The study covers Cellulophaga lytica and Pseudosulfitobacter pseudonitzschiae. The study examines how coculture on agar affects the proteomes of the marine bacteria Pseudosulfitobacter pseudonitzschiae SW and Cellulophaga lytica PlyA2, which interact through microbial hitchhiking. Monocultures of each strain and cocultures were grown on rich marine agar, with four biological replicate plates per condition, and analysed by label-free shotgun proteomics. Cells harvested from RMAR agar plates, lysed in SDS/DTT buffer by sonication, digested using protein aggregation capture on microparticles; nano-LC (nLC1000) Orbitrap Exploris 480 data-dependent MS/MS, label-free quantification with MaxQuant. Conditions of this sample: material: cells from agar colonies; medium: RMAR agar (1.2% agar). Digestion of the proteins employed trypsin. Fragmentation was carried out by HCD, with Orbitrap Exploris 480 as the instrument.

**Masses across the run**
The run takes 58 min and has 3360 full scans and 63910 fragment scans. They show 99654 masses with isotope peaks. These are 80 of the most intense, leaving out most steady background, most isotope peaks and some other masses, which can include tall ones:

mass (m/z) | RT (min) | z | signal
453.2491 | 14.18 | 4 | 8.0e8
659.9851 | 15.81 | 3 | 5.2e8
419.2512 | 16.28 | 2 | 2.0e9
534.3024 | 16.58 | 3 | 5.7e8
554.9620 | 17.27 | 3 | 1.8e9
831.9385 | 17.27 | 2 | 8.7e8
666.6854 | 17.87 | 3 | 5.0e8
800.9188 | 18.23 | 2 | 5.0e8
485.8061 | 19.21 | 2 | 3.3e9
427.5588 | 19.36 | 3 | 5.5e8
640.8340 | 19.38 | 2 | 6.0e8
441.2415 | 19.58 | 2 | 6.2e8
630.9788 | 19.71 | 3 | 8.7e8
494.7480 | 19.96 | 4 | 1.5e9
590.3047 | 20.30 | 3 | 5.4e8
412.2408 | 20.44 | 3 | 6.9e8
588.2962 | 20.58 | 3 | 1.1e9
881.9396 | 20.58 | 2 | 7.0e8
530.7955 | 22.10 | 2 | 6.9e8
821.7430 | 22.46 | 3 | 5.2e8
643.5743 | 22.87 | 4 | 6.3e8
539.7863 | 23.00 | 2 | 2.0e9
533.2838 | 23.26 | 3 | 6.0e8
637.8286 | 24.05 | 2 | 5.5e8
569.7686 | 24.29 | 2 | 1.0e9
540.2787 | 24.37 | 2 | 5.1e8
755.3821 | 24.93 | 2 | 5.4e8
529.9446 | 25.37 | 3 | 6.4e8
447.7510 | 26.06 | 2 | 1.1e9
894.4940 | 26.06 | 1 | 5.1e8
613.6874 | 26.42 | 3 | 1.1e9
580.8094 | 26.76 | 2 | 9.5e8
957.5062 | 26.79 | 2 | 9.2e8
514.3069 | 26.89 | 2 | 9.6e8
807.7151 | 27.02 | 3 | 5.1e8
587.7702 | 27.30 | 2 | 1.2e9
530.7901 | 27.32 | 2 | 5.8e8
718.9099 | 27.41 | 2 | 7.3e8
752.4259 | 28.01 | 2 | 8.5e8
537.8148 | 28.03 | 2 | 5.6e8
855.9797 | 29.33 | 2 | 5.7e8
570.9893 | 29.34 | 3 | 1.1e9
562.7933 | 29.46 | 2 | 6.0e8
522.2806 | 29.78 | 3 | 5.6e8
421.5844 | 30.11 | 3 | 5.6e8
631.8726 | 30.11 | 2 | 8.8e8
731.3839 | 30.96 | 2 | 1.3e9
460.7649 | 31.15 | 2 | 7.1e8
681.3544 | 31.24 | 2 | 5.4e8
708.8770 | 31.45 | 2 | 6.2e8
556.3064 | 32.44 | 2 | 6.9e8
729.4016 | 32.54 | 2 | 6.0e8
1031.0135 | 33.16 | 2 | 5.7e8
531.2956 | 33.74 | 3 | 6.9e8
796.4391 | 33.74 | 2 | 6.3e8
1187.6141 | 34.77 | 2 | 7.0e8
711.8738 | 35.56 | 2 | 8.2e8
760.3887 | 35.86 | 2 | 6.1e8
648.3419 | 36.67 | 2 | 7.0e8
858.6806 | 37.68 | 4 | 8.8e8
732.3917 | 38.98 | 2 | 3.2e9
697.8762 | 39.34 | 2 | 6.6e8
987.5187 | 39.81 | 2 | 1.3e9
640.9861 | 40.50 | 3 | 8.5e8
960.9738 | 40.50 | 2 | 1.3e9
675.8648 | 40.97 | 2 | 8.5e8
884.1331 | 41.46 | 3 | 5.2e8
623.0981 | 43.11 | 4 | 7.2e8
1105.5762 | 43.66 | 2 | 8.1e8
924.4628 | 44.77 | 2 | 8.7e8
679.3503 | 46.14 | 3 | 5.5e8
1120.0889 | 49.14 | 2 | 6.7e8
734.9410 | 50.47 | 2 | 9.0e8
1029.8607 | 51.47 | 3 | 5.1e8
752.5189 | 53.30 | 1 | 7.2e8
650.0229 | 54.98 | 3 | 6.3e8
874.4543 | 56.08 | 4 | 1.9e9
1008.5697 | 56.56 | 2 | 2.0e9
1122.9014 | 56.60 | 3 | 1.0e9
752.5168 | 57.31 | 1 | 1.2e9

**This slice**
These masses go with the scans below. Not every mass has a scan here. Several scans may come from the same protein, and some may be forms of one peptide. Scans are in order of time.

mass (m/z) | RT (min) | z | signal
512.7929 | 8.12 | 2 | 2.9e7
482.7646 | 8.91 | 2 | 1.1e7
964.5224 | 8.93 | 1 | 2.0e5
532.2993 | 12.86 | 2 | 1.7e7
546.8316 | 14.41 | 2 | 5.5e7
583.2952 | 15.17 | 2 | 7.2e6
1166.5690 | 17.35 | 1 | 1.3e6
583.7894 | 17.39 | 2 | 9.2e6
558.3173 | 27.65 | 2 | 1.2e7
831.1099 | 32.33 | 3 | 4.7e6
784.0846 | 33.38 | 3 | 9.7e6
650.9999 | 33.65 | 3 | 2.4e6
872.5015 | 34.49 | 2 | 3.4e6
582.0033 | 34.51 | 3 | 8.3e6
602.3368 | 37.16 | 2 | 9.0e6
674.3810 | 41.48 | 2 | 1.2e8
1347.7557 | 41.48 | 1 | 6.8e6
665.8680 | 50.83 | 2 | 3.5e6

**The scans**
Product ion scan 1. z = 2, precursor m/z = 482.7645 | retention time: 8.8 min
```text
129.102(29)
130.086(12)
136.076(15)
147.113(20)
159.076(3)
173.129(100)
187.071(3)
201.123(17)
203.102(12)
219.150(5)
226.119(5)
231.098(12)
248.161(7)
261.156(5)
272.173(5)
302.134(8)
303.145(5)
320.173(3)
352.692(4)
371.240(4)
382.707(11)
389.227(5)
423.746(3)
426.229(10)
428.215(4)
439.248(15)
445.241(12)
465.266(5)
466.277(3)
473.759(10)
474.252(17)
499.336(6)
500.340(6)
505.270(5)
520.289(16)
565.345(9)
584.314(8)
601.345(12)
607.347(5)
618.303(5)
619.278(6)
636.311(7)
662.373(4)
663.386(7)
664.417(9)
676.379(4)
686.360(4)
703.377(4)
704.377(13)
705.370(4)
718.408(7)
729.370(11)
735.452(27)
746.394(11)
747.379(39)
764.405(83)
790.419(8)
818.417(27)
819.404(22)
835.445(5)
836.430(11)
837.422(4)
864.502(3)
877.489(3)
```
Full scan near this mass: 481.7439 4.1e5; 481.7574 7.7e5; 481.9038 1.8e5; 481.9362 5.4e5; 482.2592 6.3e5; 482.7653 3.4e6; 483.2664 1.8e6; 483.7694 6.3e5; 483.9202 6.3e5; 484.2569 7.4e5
Peaks accounted for: 147.113 y1, 261.156 y2, 445.241 y4, 601.345 y5, 764.405 y6, 382.707 y6²⁺, 877.489 y7, 439.248 y7²⁺, 201.123 b2, 520.289 b4, 704.377 b6, 352.692 b6²⁺, 818.417 b7, 129.102 y1-H2O, 130.086 y1-NH3, 428.215 y4-NH3, 584.314 y5-NH3, 746.394 y6-H2O, 747.379 y6-NH3, 686.360 b6-H2O, 173.129 a2, 676.379 a6, 790.419 a7, 473.759 precursor-H2O²⁺, 474.252 precursor-NH3²⁺, 320.173 internal YR, 136.076 imm(Y)
Candidate: SLYRPSNK
ID confidence: 0.99
Other contenders: -
Protein: FixH family protein (Celly_2054, F0REA1)

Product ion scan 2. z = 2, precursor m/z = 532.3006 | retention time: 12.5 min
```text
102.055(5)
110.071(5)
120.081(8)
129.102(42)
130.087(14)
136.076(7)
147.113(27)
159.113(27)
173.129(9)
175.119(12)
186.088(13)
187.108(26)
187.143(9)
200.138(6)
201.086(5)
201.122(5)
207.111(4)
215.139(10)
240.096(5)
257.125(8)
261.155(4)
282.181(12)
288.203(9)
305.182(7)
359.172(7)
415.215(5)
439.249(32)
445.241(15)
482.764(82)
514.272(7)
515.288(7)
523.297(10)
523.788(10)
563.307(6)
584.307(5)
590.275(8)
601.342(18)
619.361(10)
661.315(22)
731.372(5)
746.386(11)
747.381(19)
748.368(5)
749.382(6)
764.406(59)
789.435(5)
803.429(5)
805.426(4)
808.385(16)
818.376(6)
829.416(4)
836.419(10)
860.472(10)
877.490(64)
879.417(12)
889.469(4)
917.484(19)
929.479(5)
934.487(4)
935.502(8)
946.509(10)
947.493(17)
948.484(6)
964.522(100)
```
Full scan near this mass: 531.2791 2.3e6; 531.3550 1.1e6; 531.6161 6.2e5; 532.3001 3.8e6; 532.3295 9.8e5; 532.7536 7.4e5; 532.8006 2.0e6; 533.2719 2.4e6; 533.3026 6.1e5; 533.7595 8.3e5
Relative to scan 1, this peptide measures about 99.07 Da heavier. Recurring here: that scan's y1, y2, y4, y5, y6, y7 and y7²⁺. Shifted by that mass: scan 1's b4 to 619.361 (b5 here), b7 to 917.484 (b8 here).
Peaks accounted for: 147.113 y1, 261.155 y2, 445.241 y4, 601.342 y5, 764.406 y6, 877.490 y7, 439.249 y7²⁺, 964.522 y8, 482.764 y8²⁺, 187.108 b2, 619.361 b5, 917.484 b8, 129.102 y1-H2O, 130.087 y1-NH3, 747.381 y6-NH3, 946.509 y8-H2O, 947.493 y8-NH3, 282.181 b3-H2O, 159.113 a2, 523.297 precursor-H2O²⁺, 523.788 precursor-NH3²⁺, 173.129 internal SL-CO, 201.122 internal SL, 136.076 imm(Y)
Candidate: VSLYRPSNK
ID confidence: 0.99
Other contenders: -
Protein: FixH family protein (Celly_2054, F0REA1)

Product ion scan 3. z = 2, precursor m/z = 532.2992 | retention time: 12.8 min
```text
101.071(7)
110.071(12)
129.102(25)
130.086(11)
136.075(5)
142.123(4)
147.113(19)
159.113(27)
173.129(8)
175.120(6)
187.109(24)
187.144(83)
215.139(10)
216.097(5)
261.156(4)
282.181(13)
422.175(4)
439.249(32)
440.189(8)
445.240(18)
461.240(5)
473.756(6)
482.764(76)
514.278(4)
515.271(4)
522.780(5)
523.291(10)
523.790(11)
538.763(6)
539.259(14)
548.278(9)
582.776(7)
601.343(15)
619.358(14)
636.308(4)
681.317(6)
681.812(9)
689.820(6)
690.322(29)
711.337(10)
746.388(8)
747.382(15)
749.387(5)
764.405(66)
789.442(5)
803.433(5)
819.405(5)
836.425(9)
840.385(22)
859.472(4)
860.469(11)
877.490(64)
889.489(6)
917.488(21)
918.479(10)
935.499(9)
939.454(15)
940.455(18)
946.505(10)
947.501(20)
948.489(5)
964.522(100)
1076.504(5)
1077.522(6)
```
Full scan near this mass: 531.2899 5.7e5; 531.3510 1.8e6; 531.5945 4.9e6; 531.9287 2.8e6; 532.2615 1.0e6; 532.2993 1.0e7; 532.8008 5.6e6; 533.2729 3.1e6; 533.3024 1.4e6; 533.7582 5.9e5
The same precursor as scan 2 and at about the same time. Shared peaks include that scan's y2, y4, y5, y6, y7, y7²⁺, y8 and y8²⁺.
Peaks accounted for: 147.113 y1, 261.156 y2, 445.240 y4, 601.343 y5, 764.405 y6, 877.490 y7, 439.249 y7²⁺, 964.522 y8, 482.764 y8²⁺, 187.109 b2, 619.358 b5, 917.488 b8, 129.102 y1-H2O, 130.086 y1-NH3, 746.388 y6-H2O, 747.382 y6-NH3, 859.472 y7-H2O, 860.469 y7-NH3, 946.505 y8-H2O, 947.501 y8-NH3, 473.756 y8-H2O²⁺, 282.181 b3-H2O, 159.113 a2, 889.489 a8, 523.291 precursor-H2O²⁺, 523.790 precursor-NH3²⁺, 136.075 imm(Y)
Candidate: VSLYRPSNK
ID confidence: 0.99
Other contenders: -
Protein: FixH family protein (Celly_2054, F0REA1)

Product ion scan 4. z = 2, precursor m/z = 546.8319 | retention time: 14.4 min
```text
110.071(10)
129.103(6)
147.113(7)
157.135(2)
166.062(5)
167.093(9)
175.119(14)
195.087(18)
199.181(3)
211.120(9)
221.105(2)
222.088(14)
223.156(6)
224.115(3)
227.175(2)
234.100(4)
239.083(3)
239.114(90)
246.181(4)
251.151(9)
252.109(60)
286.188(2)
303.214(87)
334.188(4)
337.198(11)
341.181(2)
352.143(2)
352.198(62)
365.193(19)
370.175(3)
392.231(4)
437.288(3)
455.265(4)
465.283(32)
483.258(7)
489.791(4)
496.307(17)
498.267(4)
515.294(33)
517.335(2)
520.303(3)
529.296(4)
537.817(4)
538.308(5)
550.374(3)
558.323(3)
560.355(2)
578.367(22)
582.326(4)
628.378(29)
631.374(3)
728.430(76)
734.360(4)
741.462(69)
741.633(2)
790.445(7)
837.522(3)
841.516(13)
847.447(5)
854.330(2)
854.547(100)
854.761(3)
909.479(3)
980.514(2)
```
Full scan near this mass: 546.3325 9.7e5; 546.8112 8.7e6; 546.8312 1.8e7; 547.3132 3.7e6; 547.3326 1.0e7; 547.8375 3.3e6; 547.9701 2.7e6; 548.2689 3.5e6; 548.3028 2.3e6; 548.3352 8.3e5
Peaks accounted for: 175.119 y1, 303.214 y2, 515.294 y4, 628.378 y5, 741.462 y6, 854.547 y7, 496.307 y8²⁺, 239.114 b2, 352.198 b3, 465.283 b4, 578.367 b5, 790.445 b7, 286.188 y2-NH3, 498.267 y4-NH3, 837.522 y7-NH3, 221.105 b2-H2O, 334.188 b3-H2O, 560.355 b5-H2O, 211.120 a2, 437.288 a4, 550.374 a5, 199.181 internal LL-CO, 223.156 internal HL-CO, 227.175 internal LL, 251.151 internal HL, 341.181 internal PDK, 110.071 imm(H)
Candidate: THLLIPDKR
ID confidence: 0.99
Other contenders: -
Protein: FixH family protein (Celly_2054, F0REA1)
Probably co-isolated: GGHIPNTGIVK/2 at m/z 546.81, with 147.113 y1, 246.181 y2, 252.109 b3, 365.193 b4, 517.335 y5, 631.374 y6, 728.430 y7, 734.360 b8, 841.516 y8, 847.447 b9

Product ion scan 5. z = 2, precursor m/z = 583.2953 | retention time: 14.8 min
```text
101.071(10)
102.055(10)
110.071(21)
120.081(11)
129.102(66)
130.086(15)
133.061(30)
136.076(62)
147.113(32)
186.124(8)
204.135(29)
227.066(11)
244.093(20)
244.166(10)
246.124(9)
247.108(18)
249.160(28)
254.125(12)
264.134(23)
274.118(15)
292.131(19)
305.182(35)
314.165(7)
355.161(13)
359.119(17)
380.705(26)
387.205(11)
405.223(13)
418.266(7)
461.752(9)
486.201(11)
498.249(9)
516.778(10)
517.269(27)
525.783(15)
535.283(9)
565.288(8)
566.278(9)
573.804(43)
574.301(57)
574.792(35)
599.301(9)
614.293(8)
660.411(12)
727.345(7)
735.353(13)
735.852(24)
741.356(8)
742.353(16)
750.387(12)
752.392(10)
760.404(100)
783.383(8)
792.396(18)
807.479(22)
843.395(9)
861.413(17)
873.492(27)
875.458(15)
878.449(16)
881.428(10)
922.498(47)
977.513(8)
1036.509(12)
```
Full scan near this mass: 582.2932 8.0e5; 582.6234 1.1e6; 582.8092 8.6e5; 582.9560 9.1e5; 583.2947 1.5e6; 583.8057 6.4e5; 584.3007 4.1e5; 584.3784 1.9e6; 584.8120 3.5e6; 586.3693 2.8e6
Peaks accounted for: 147.113 y1, 204.135 y2, 305.182 y3, 418.266 y4, 660.411 y6, 807.479 y7, 922.498 y8, 461.752 y8²⁺, 525.783 y9²⁺, 244.093 b2, 359.119 b3, 861.413 b7, 129.102 y1-H2O, 130.086 y1-NH3, 186.124 y2-H2O, 516.778 y9-H2O²⁺, 517.269 y9-NH3²⁺, 227.066 b2-NH3, 843.395 b7-H2O, 574.792 precursor-NH3²⁺, 101.071 imm(Q), 120.081 imm(F)
Candidate: DQDFNKITGK
ID confidence: 0.99
Other contenders: -
Protein: FixH family protein (Celly_2054, F0REA1)

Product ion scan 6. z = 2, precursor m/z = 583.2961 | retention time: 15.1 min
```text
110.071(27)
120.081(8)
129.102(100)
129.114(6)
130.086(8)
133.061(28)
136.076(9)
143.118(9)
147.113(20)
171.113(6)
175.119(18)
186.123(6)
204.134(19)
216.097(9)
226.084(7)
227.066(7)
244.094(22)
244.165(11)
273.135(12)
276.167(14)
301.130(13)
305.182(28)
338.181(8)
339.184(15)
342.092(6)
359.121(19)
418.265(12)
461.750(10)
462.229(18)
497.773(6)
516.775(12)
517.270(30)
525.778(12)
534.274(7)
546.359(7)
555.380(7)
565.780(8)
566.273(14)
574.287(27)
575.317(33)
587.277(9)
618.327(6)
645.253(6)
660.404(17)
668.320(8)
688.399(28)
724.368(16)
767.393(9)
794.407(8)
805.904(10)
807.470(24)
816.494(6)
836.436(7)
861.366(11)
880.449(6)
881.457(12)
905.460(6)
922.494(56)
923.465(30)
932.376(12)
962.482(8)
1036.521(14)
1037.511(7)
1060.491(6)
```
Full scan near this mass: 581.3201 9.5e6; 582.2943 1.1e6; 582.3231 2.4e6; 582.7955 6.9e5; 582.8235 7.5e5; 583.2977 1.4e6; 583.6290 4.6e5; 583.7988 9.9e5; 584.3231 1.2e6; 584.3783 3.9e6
The same precursor as scan 5 and at about the same time. Recurring here: that scan's y2, y3, y4, y6, y7, y8, y8²⁺ and y9²⁺.
Peaks accounted for: 147.113 y1, 204.134 y2, 305.182 y3, 418.265 y4, 546.359 y5, 660.404 y6, 807.470 y7, 922.494 y8, 461.750 y8²⁺, 525.778 y9²⁺, 244.094 b2, 359.121 b3, 129.102 y1-H2O, 130.086 y1-NH3, 186.123 y2-H2O, 905.460 y8-NH3, 516.775 y9-H2O²⁺, 517.270 y9-NH3²⁺, 226.084 b2-H2O, 227.066 b2-NH3, 342.092 b3-NH3, 216.097 a2, 574.287 precursor-H2O²⁺, 120.081 imm(F)
Candidate: DQDFNKITGK
ID confidence: 0.99
Other contenders: -
Protein: FixH family protein (Celly_2054, F0REA1)

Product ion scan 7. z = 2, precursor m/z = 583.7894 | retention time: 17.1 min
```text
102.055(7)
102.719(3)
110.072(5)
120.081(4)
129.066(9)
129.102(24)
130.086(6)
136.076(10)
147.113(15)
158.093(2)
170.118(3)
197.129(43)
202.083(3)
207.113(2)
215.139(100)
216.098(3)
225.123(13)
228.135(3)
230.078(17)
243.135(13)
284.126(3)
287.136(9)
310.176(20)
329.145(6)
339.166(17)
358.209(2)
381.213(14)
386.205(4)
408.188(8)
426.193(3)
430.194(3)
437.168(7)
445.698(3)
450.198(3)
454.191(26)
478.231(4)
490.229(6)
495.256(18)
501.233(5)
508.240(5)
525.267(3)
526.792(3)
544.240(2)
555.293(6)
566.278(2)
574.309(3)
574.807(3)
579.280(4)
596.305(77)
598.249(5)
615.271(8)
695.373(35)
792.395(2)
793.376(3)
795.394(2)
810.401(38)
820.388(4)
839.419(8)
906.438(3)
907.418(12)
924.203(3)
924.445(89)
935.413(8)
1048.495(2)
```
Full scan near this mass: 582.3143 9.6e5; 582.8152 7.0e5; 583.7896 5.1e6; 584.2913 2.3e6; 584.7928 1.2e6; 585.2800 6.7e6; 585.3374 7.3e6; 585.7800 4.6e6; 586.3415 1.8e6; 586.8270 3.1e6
Peaks accounted for: 147.113 y1, 310.176 y2, 381.213 y3, 495.256 y4, 596.305 y5, 695.373 y6, 810.401 y7, 924.445 y8, 243.135 b2, 129.102 y1-H2O, 130.086 y1-NH3, 478.231 y4-NH3, 579.280 y5-NH3, 792.395 y7-H2O, 793.376 y7-NH3, 906.438 y8-H2O, 907.418 y8-NH3, 225.123 b2-H2O, 339.166 b3-H2O, 454.191 b4-H2O, 102.055 a1, 215.139 a2, 202.083 internal ND-CO, 216.098 internal TN, 228.135 internal IN, 230.078 internal ND, 287.136 internal TNA, 329.145 internal NDV, 386.205 internal VTNA, 430.194 internal NDVT, 450.198 internal TNAY, 136.076 imm(Y)
Candidate: EINDVTNAYK
ID confidence: 0.99
Other contenders: -
Protein: FixH family protein (Celly_2054, F0REA1)

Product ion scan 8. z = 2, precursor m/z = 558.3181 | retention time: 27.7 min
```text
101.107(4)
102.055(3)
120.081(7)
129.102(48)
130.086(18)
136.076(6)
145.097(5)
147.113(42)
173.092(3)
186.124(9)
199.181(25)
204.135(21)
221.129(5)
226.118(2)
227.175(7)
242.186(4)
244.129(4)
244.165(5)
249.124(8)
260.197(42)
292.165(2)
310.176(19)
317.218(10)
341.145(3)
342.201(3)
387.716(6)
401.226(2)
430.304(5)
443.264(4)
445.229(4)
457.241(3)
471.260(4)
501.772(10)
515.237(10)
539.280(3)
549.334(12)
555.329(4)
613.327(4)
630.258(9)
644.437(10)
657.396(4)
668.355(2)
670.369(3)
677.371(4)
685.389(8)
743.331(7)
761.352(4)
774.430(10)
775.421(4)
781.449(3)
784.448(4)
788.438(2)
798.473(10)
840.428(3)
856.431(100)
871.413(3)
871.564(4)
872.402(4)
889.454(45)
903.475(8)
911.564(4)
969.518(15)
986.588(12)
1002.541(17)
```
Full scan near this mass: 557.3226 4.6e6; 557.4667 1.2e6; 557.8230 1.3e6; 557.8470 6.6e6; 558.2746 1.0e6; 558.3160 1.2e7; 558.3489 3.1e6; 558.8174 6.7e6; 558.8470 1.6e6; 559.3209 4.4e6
Peaks accounted for: 147.113 y1, 260.197 y2, 774.430 y6, 387.716 y6²⁺, 889.454 y7, 445.229 y7²⁺, 1002.541 y8, 501.772 y8²⁺, 227.175 b2, 342.201 b3, 555.329 b5, 856.431 b7, 969.518 b8, 129.102 y1-H2O, 130.086 y1-NH3, 242.186 y2-H2O, 199.181 a2, 515.237 internal DGRW, 101.107 imm(K)
Candidate: LLDGRWDIK
ID confidence: 0.99
Other contenders: -
Protein: FixH family protein (Celly_2054, F0REA1)
Probably co-isolated: KDNITLLLGK/2 at m/z 557.85, with 204.135 y2, 244.129 b2, 317.218 y3, 430.304 y4, 471.260 b4, 644.437 y6, 685.389 b6, 798.473 b7, 871.564 y8, 986.588 y9

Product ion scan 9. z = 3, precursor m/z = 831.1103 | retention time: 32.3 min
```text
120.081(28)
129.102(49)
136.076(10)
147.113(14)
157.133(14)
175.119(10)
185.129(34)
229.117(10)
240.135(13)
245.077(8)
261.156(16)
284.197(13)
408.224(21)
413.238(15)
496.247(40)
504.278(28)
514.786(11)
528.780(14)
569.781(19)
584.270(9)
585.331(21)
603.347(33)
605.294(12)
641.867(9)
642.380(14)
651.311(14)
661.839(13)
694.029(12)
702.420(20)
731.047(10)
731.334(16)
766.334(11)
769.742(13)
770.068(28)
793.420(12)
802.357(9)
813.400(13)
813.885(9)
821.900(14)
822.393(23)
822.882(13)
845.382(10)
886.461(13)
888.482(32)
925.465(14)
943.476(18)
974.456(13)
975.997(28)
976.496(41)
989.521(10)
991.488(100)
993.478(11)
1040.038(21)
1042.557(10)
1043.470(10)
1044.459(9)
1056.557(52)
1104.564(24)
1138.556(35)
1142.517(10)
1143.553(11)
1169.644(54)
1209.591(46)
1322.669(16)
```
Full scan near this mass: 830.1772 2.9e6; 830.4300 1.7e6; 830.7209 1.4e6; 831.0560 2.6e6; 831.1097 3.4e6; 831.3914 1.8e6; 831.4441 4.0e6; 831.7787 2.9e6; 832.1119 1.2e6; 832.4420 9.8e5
Peaks accounted for: 147.113 y1, 261.156 y2, 408.224 y3, 651.311 y5, 766.334 y6, 991.488 y8, 496.247 y8²⁺, 1138.556 y9, 569.781 y9²⁺, 1209.591 y10, 605.294 y10²⁺, 1322.669 y11, 661.839 y11²⁺, 925.465 y16²⁺, 975.997 y17²⁺, 1040.038 y18²⁺, 1104.564 y19²⁺, 185.129 b2, 284.197 b3, 413.238 b4, 642.380 b6, 886.461 b8, 943.476 b9, 1056.557 b10, 528.780 b10²⁺, 1169.644 b11, 585.331 b11²⁺, 641.867 b12²⁺, 1042.557 b19²⁺, 129.102 y1-H2O, 974.456 y8-NH3, 157.133 a2, 229.117 internal VE, 245.077 internal ED, 584.270 internal PKDQD, 731.334 internal PKDQDF, 120.081 imm(F), 976.496 y17²⁺ iso1
Candidate: LAVEKTEDGLLIAFPKDQDFNK
ID confidence: 0.99
Other contenders: -
Protein: FixH family protein (Celly_2054, F0REA1)

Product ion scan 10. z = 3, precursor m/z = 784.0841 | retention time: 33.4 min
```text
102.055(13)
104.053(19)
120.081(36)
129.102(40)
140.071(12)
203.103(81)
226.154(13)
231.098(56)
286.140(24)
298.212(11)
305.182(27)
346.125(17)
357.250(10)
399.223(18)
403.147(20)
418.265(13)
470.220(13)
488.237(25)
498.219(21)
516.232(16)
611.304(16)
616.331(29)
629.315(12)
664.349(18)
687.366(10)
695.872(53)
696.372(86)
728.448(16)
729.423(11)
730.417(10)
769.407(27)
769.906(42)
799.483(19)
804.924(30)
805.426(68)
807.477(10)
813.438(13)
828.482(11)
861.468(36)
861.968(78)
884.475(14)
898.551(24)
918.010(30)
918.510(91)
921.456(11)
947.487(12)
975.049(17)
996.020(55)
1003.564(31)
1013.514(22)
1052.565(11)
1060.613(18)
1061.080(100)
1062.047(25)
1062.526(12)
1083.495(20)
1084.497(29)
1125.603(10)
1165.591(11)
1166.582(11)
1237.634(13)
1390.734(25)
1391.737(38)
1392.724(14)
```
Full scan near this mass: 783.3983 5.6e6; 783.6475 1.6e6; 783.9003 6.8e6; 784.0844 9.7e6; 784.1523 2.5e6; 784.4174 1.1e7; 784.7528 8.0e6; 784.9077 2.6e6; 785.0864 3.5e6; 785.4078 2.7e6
Relative to scan 6, this peptide measures about 1184.65 Da heavier. The peaks in common include that scan's y3, y4 and y7.
Peaks accounted for: 305.182 y3, 418.265 y4, 807.477 y7, 1165.591 y10, 1390.734 y12, 695.872 y12²⁺, 769.407 y13²⁺, 804.924 y14²⁺, 861.468 y15²⁺, 918.010 y16²⁺, 231.098 b2, 346.125 b3, 403.147 b4, 516.232 b5, 629.315 b6, 813.438 b8, 129.102 y1-H2O, 498.219 b5-H2O, 611.304 b6-H2O, 203.103 a2, 488.237 a5, 286.140 internal DGL, 298.212 internal LIA, 399.223 internal DGLL, 102.055 imm(E), 120.081 imm(F), 696.372 y12²⁺ iso1, 769.906 y13²⁺ iso1, 1391.737 y12 iso1
Candidate: TEDGLLIAFPKDQDFNKITGK
ID confidence: 0.99
Other contenders: -
Protein: FixH family protein (Celly_2054, F0REA1)

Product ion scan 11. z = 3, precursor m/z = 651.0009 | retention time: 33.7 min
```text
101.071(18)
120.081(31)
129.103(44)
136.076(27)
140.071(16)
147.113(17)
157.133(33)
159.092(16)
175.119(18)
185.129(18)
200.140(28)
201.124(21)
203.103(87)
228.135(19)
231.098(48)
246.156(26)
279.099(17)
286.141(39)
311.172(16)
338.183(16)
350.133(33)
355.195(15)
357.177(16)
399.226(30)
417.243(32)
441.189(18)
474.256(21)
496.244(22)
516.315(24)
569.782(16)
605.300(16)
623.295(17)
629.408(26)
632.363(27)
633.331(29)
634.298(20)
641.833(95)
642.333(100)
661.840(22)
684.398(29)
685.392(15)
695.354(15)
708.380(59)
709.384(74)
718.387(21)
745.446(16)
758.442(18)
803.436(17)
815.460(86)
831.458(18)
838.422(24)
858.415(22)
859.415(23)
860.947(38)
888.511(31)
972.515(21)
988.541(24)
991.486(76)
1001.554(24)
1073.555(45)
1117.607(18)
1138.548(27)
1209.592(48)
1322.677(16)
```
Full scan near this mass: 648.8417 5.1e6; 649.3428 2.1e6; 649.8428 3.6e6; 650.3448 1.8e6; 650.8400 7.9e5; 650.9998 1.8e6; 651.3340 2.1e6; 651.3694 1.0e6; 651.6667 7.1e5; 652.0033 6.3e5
Relative to scan 10, this peptide measures about 399.25 Da lighter. The peaks in common include scan 10's b2. Moved by the same mass, divided by the ion's charge: that scan's y12 to 991.486 (y8 here), y12²⁺ to 496.244 (y8²⁺ here), y13²⁺ to 569.782 (y9²⁺ here), y14²⁺ to 605.300 (y10²⁺ here), y15²⁺ to 661.840 (y11²⁺ here).
Peaks accounted for: 147.113 y1, 991.486 y8, 496.244 y8²⁺, 1138.548 y9, 569.782 y9²⁺, 1209.592 y10, 605.300 y10²⁺, 1322.677 y11, 661.840 y11²⁺, 718.387 y12²⁺, 803.436 y14²⁺, 860.947 y15²⁺, 231.098 b2, 129.103 y1-H2O, 709.384 y12-H2O²⁺, 641.833 b12-H2O²⁺, 642.333 b12-NH3²⁺, 203.103 a2, 286.141 internal DGL, 399.226 internal DGLL, 101.071 imm(Q), 120.081 imm(F)
Candidate: TEDGLLIAFPKDQDFNK
ID confidence: 0.99
Other contenders: -
Protein: FixH family protein (Celly_2054, F0REA1)
Probably co-isolated: VEQLFPLPTEK/2 at m/z 650.86, with 357.177 b3, 474.256 y4, 684.398 y6, 831.458 y7

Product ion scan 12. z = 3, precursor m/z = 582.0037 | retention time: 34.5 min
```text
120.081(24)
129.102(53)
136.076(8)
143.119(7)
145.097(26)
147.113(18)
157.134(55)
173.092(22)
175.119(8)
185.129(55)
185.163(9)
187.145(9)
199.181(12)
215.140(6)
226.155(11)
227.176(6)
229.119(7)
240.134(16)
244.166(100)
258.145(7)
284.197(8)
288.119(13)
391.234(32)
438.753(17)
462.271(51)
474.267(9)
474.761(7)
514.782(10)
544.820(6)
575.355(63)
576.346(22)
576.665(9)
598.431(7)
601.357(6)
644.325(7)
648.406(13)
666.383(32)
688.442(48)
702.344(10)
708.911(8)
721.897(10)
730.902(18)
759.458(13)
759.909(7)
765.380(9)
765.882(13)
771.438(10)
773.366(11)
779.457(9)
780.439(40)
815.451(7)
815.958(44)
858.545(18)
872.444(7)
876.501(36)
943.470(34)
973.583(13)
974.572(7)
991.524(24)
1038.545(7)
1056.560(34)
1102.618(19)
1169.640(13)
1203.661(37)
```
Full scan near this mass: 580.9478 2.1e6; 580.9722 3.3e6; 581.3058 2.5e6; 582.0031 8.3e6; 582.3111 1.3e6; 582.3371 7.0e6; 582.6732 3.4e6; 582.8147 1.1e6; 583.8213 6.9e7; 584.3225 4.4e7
Against scan 9, this peptide measures about 747.32 Da lighter. Recurring here: that scan's b2, b3, b9, b10, b11 and y1. Shifted by that mass, divided by the ion's charge: scan 9's y8 to 244.166 (y2 here), y9 to 391.234 (y3 here), y10 to 462.271 (y4 here), y11 to 575.355 (y5 here), y18²⁺ to 666.383 (y12²⁺ here).
Peaks accounted for: 147.113 y1, 244.166 y2, 391.234 y3, 462.271 y4, 575.355 y5, 688.442 y6, 858.545 y8, 1102.618 y10, 1203.661 y11, 666.383 y12²⁺, 730.902 y13²⁺, 780.439 y14²⁺, 815.958 y15²⁺, 185.129 b2, 284.197 b3, 943.470 b9, 1056.560 b10, 1169.640 b11, 129.102 y1-H2O, 226.155 y2-H2O, 721.897 y13-H2O²⁺, 1038.545 b10-H2O, 157.134 a2, 199.181 internal LL-CO, 227.176 internal LL, 229.119 internal VE, 240.134 internal EK-H2O, 258.145 internal EK, 120.081 imm(F)
Candidate: LAVEKTEDGLLIAFPK
ID confidence: 0.99
Other contenders: -
Protein: FixH family protein (Celly_2054, F0REA1)
Probably co-isolated: TADPMFLLQK/2 at m/z 582.31, with 173.092 b2, 288.119 b3, 648.406 y5, 876.501 y7, 991.524 y8

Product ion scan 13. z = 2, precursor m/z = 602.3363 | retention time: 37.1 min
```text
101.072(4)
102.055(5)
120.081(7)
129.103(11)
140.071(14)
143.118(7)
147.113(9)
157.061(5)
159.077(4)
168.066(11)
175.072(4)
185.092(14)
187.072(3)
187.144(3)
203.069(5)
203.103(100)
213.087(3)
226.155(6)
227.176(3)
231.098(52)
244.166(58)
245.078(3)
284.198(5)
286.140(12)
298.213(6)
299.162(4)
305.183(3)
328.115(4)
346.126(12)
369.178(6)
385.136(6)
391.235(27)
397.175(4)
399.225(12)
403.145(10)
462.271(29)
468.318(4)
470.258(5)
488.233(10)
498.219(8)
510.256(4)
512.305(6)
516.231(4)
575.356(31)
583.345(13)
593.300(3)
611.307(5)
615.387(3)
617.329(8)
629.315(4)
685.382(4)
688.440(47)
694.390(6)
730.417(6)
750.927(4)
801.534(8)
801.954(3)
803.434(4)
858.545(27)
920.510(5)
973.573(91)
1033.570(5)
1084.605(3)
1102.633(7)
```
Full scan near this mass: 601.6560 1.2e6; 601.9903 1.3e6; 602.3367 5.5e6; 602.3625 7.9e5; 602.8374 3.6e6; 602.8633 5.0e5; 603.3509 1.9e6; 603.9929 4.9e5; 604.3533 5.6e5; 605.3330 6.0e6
Compared with scan 12, this peptide measures about 540.33 Da lighter. The peaks in common include that scan's y1, y2, y3, y4, y5, y6 and y8. Moved by the same mass: scan 12's b9 to 403.145 (b4 here), b10 to 516.231 (b5 here), b11 to 629.315 (b6 here).
Peaks accounted for: 147.113 y1, 244.166 y2, 391.235 y3, 462.271 y4, 575.356 y5, 688.440 y6, 858.545 y8, 973.573 y9, 231.098 b2, 346.126 b3, 403.145 b4, 516.231 b5, 629.315 b6, 129.103 y1-H2O, 226.155 y2-H2O, 1084.605 y10-H2O, 213.087 b2-H2O, 328.115 b3-H2O, 385.136 b4-H2O, 498.219 b5-H2O, 611.307 b6-H2O, 203.103 a2, 488.233 a5, 227.176 internal LL, 245.078 internal ED, 284.198 internal GLL, 286.140 internal DGL, 298.213 internal LIA, 399.225 internal DGLL, 102.055 imm(E), 120.081 imm(F)
Candidate: TEDGLLIAFPK
ID confidence: 0.99
Other contenders: -
Protein: FixH family protein (Celly_2054, F0REA1)

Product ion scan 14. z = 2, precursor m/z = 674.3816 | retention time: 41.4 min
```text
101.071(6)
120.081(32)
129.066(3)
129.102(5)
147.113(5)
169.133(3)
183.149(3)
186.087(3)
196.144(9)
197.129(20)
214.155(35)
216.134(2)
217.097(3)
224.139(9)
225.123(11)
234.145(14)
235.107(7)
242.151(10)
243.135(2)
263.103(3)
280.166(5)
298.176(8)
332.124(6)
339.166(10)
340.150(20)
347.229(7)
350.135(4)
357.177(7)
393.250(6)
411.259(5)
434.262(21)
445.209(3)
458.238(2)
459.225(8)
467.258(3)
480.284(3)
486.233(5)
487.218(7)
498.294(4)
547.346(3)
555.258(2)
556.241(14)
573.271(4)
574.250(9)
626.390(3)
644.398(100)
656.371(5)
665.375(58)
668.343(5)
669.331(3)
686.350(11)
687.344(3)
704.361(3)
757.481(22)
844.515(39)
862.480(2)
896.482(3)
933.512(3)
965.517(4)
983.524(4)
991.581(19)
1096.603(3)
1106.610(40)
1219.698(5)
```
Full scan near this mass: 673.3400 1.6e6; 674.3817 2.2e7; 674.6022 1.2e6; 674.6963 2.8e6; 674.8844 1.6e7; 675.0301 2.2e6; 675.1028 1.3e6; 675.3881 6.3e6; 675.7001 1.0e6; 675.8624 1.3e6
Peaks accounted for: 147.113 y1, 234.145 y2, 347.229 y3, 434.262 y4, 547.346 y5, 644.398 y6, 757.481 y7, 844.515 y8, 991.581 y9, 1106.610 y10, 1219.698 y11, 242.151 b2, 357.177 b3, 704.361 b6, 129.102 y1-H2O, 216.134 y2-H2O, 626.390 y6-H2O, 224.139 b2-H2O, 225.123 b2-NH3, 339.166 b3-H2O, 340.150 b3-NH3, 486.233 b4-H2O, 487.218 b4-NH3, 573.271 b5-H2O, 574.250 b5-NH3, 686.350 b6-H2O, 896.482 b8-H2O, 983.524 b9-H2O, 1096.603 b10-H2O, 101.071 a1, 214.155 a2, 665.375 precursor-H2O²⁺, 217.097 internal FS-H2O, 235.107 internal FS, 263.103 internal DF, 280.166 internal SLP-H2O, 298.176 internal SLP, 332.124 internal DFS-H2O, 350.135 internal DFS, 411.259 internal SLPI, 498.294 internal PISLS, 120.081 imm(F)
Candidate: QLDFSLPISLSK
ID confidence: 0.99
Other contenders: -
Protein: FixH family protein (Celly_2054, F0REA1)

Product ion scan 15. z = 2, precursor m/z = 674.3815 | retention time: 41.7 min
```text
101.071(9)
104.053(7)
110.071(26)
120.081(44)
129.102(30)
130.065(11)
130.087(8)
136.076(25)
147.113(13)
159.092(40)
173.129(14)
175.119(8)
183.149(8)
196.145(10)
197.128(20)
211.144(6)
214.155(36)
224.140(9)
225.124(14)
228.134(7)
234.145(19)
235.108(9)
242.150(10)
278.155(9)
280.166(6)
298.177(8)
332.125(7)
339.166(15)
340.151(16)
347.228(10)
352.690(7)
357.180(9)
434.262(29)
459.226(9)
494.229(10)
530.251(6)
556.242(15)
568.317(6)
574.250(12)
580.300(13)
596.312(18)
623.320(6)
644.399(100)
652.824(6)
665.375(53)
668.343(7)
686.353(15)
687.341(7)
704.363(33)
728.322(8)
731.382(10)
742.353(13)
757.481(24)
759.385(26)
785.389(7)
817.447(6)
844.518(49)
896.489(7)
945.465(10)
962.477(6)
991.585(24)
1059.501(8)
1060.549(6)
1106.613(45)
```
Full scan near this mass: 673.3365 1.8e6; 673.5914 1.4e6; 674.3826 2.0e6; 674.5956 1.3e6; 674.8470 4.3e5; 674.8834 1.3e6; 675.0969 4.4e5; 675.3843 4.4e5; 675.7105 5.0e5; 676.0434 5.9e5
Same precursor as scan 14 and at about the same time. Recurring here: scan 14's y2, y3, y4, y6, y7, y8, y9 and y10.
Peaks accounted for: 147.113 y1, 234.145 y2, 347.228 y3, 434.262 y4, 644.399 y6, 757.481 y7, 844.518 y8, 991.585 y9, 1106.613 y10, 242.150 b2, 357.180 b3, 704.363 b6, 129.102 y1-H2O, 130.087 y1-NH3, 224.140 b2-H2O, 225.124 b2-NH3, 339.166 b3-H2O, 340.151 b3-NH3, 574.250 b5-NH3, 686.353 b6-H2O, 687.341 b6-NH3, 896.489 b8-H2O, 101.071 a1, 214.155 a2, 665.375 precursor-H2O²⁺, 183.149 internal LP-CO, 211.144 internal LP, 235.108 internal FS, 280.166 internal SLP-H2O, 298.177 internal SLP, 120.081 imm(F)
Candidate: QLDFSLPISLSK
ID confidence: 0.99
Other contenders: -
Protein: FixH family protein (Celly_2054, F0REA1)

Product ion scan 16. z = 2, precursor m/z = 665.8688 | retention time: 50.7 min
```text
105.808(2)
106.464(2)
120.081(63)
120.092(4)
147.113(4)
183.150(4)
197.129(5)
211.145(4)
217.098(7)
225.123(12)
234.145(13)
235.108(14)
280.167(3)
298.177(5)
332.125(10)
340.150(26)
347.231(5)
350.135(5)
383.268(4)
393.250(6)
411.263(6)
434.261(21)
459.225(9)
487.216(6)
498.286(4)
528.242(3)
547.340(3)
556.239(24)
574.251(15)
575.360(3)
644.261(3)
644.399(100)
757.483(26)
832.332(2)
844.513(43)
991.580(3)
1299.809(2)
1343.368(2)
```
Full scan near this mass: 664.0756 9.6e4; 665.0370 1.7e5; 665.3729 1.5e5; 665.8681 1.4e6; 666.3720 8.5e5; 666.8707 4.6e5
Compared with scan 15, this peptide measures about 17.03 Da lighter. Recurring here: that scan's y1, y2, y3, y4, y6, y7, y8 and y9. Shifted by that mass: scan 15's b2 to 225.123, b3 to 340.150.
Peaks accounted for: 147.113 y1, 234.145 y2, 347.231 y3, 434.261 y4, 547.340 y5, 644.399 y6, 757.483 y7, 844.513 y8, 991.580 y9, 225.123 b2, 340.150 b3, 487.216 b4, 574.251 b5, 556.239 b5-H2O, 197.129 a2, 459.225 a4, 183.150 internal LP-CO, 211.145 internal LP, 217.098 internal FS-H2O, 235.108 internal FS, 280.167 internal SLP-H2O, 298.177 internal SLP, 332.125 internal DFS-H2O, 350.135 internal DFS, 411.263 internal SLPI, 120.081 imm(F)
Candidate: (pyro)-QLDFSLPISLSK
ID confidence: 0.99
Other contenders: -
Protein: FixH family protein (Celly_2054, F0REA1)

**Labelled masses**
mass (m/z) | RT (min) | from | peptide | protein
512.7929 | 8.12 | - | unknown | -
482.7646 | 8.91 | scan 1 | SLYRPSNK | FixH family protein (F0REA1)
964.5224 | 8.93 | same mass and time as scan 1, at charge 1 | SLYRPSNK | FixH family protein (F0REA1)
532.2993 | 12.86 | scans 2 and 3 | VSLYRPSNK | FixH family protein (F0REA1)
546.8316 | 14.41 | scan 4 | THLLIPDKR | FixH family protein (F0REA1)
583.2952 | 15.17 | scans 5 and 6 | DQDFNKITGK | FixH family protein (F0REA1)
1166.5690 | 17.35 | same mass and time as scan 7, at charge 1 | EINDVTNAYK | FixH family protein (F0REA1)
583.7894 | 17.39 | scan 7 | EINDVTNAYK | FixH family protein (F0REA1)
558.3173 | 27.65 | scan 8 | LLDGRWDIK | FixH family protein (F0REA1)
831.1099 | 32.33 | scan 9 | LAVEKTEDGLLIAFPKDQDFNK | FixH family protein (F0REA1)
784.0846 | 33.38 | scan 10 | TEDGLLIAFPKDQDFNKITGK | FixH family protein (F0REA1)
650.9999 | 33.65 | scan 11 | TEDGLLIAFPKDQDFNK | FixH family protein (F0REA1)
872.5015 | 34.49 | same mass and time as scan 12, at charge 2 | LAVEKTEDGLLIAFPK | FixH family protein (F0REA1)
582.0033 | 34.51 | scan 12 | LAVEKTEDGLLIAFPK | FixH family protein (F0REA1)
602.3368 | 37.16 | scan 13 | TEDGLLIAFPK | FixH family protein (F0REA1)
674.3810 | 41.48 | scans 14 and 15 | QLDFSLPISLSK | FixH family protein (F0REA1)
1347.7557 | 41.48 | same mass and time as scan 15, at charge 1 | QLDFSLPISLSK | FixH family protein (F0REA1)
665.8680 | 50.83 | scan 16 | (pyro)-QLDFSLPISLSK | FixH family protein (F0REA1)

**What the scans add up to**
- Scans 1, 2, 3, 4, 5, 6, 7, 8, 9, 10, 11, 12, 13, 14, 15 and 16: 12 peptides of FixH family protein (Celly_2054, F0REA1). These scans cover residues 52-61 and 66-130 of its 148 residues.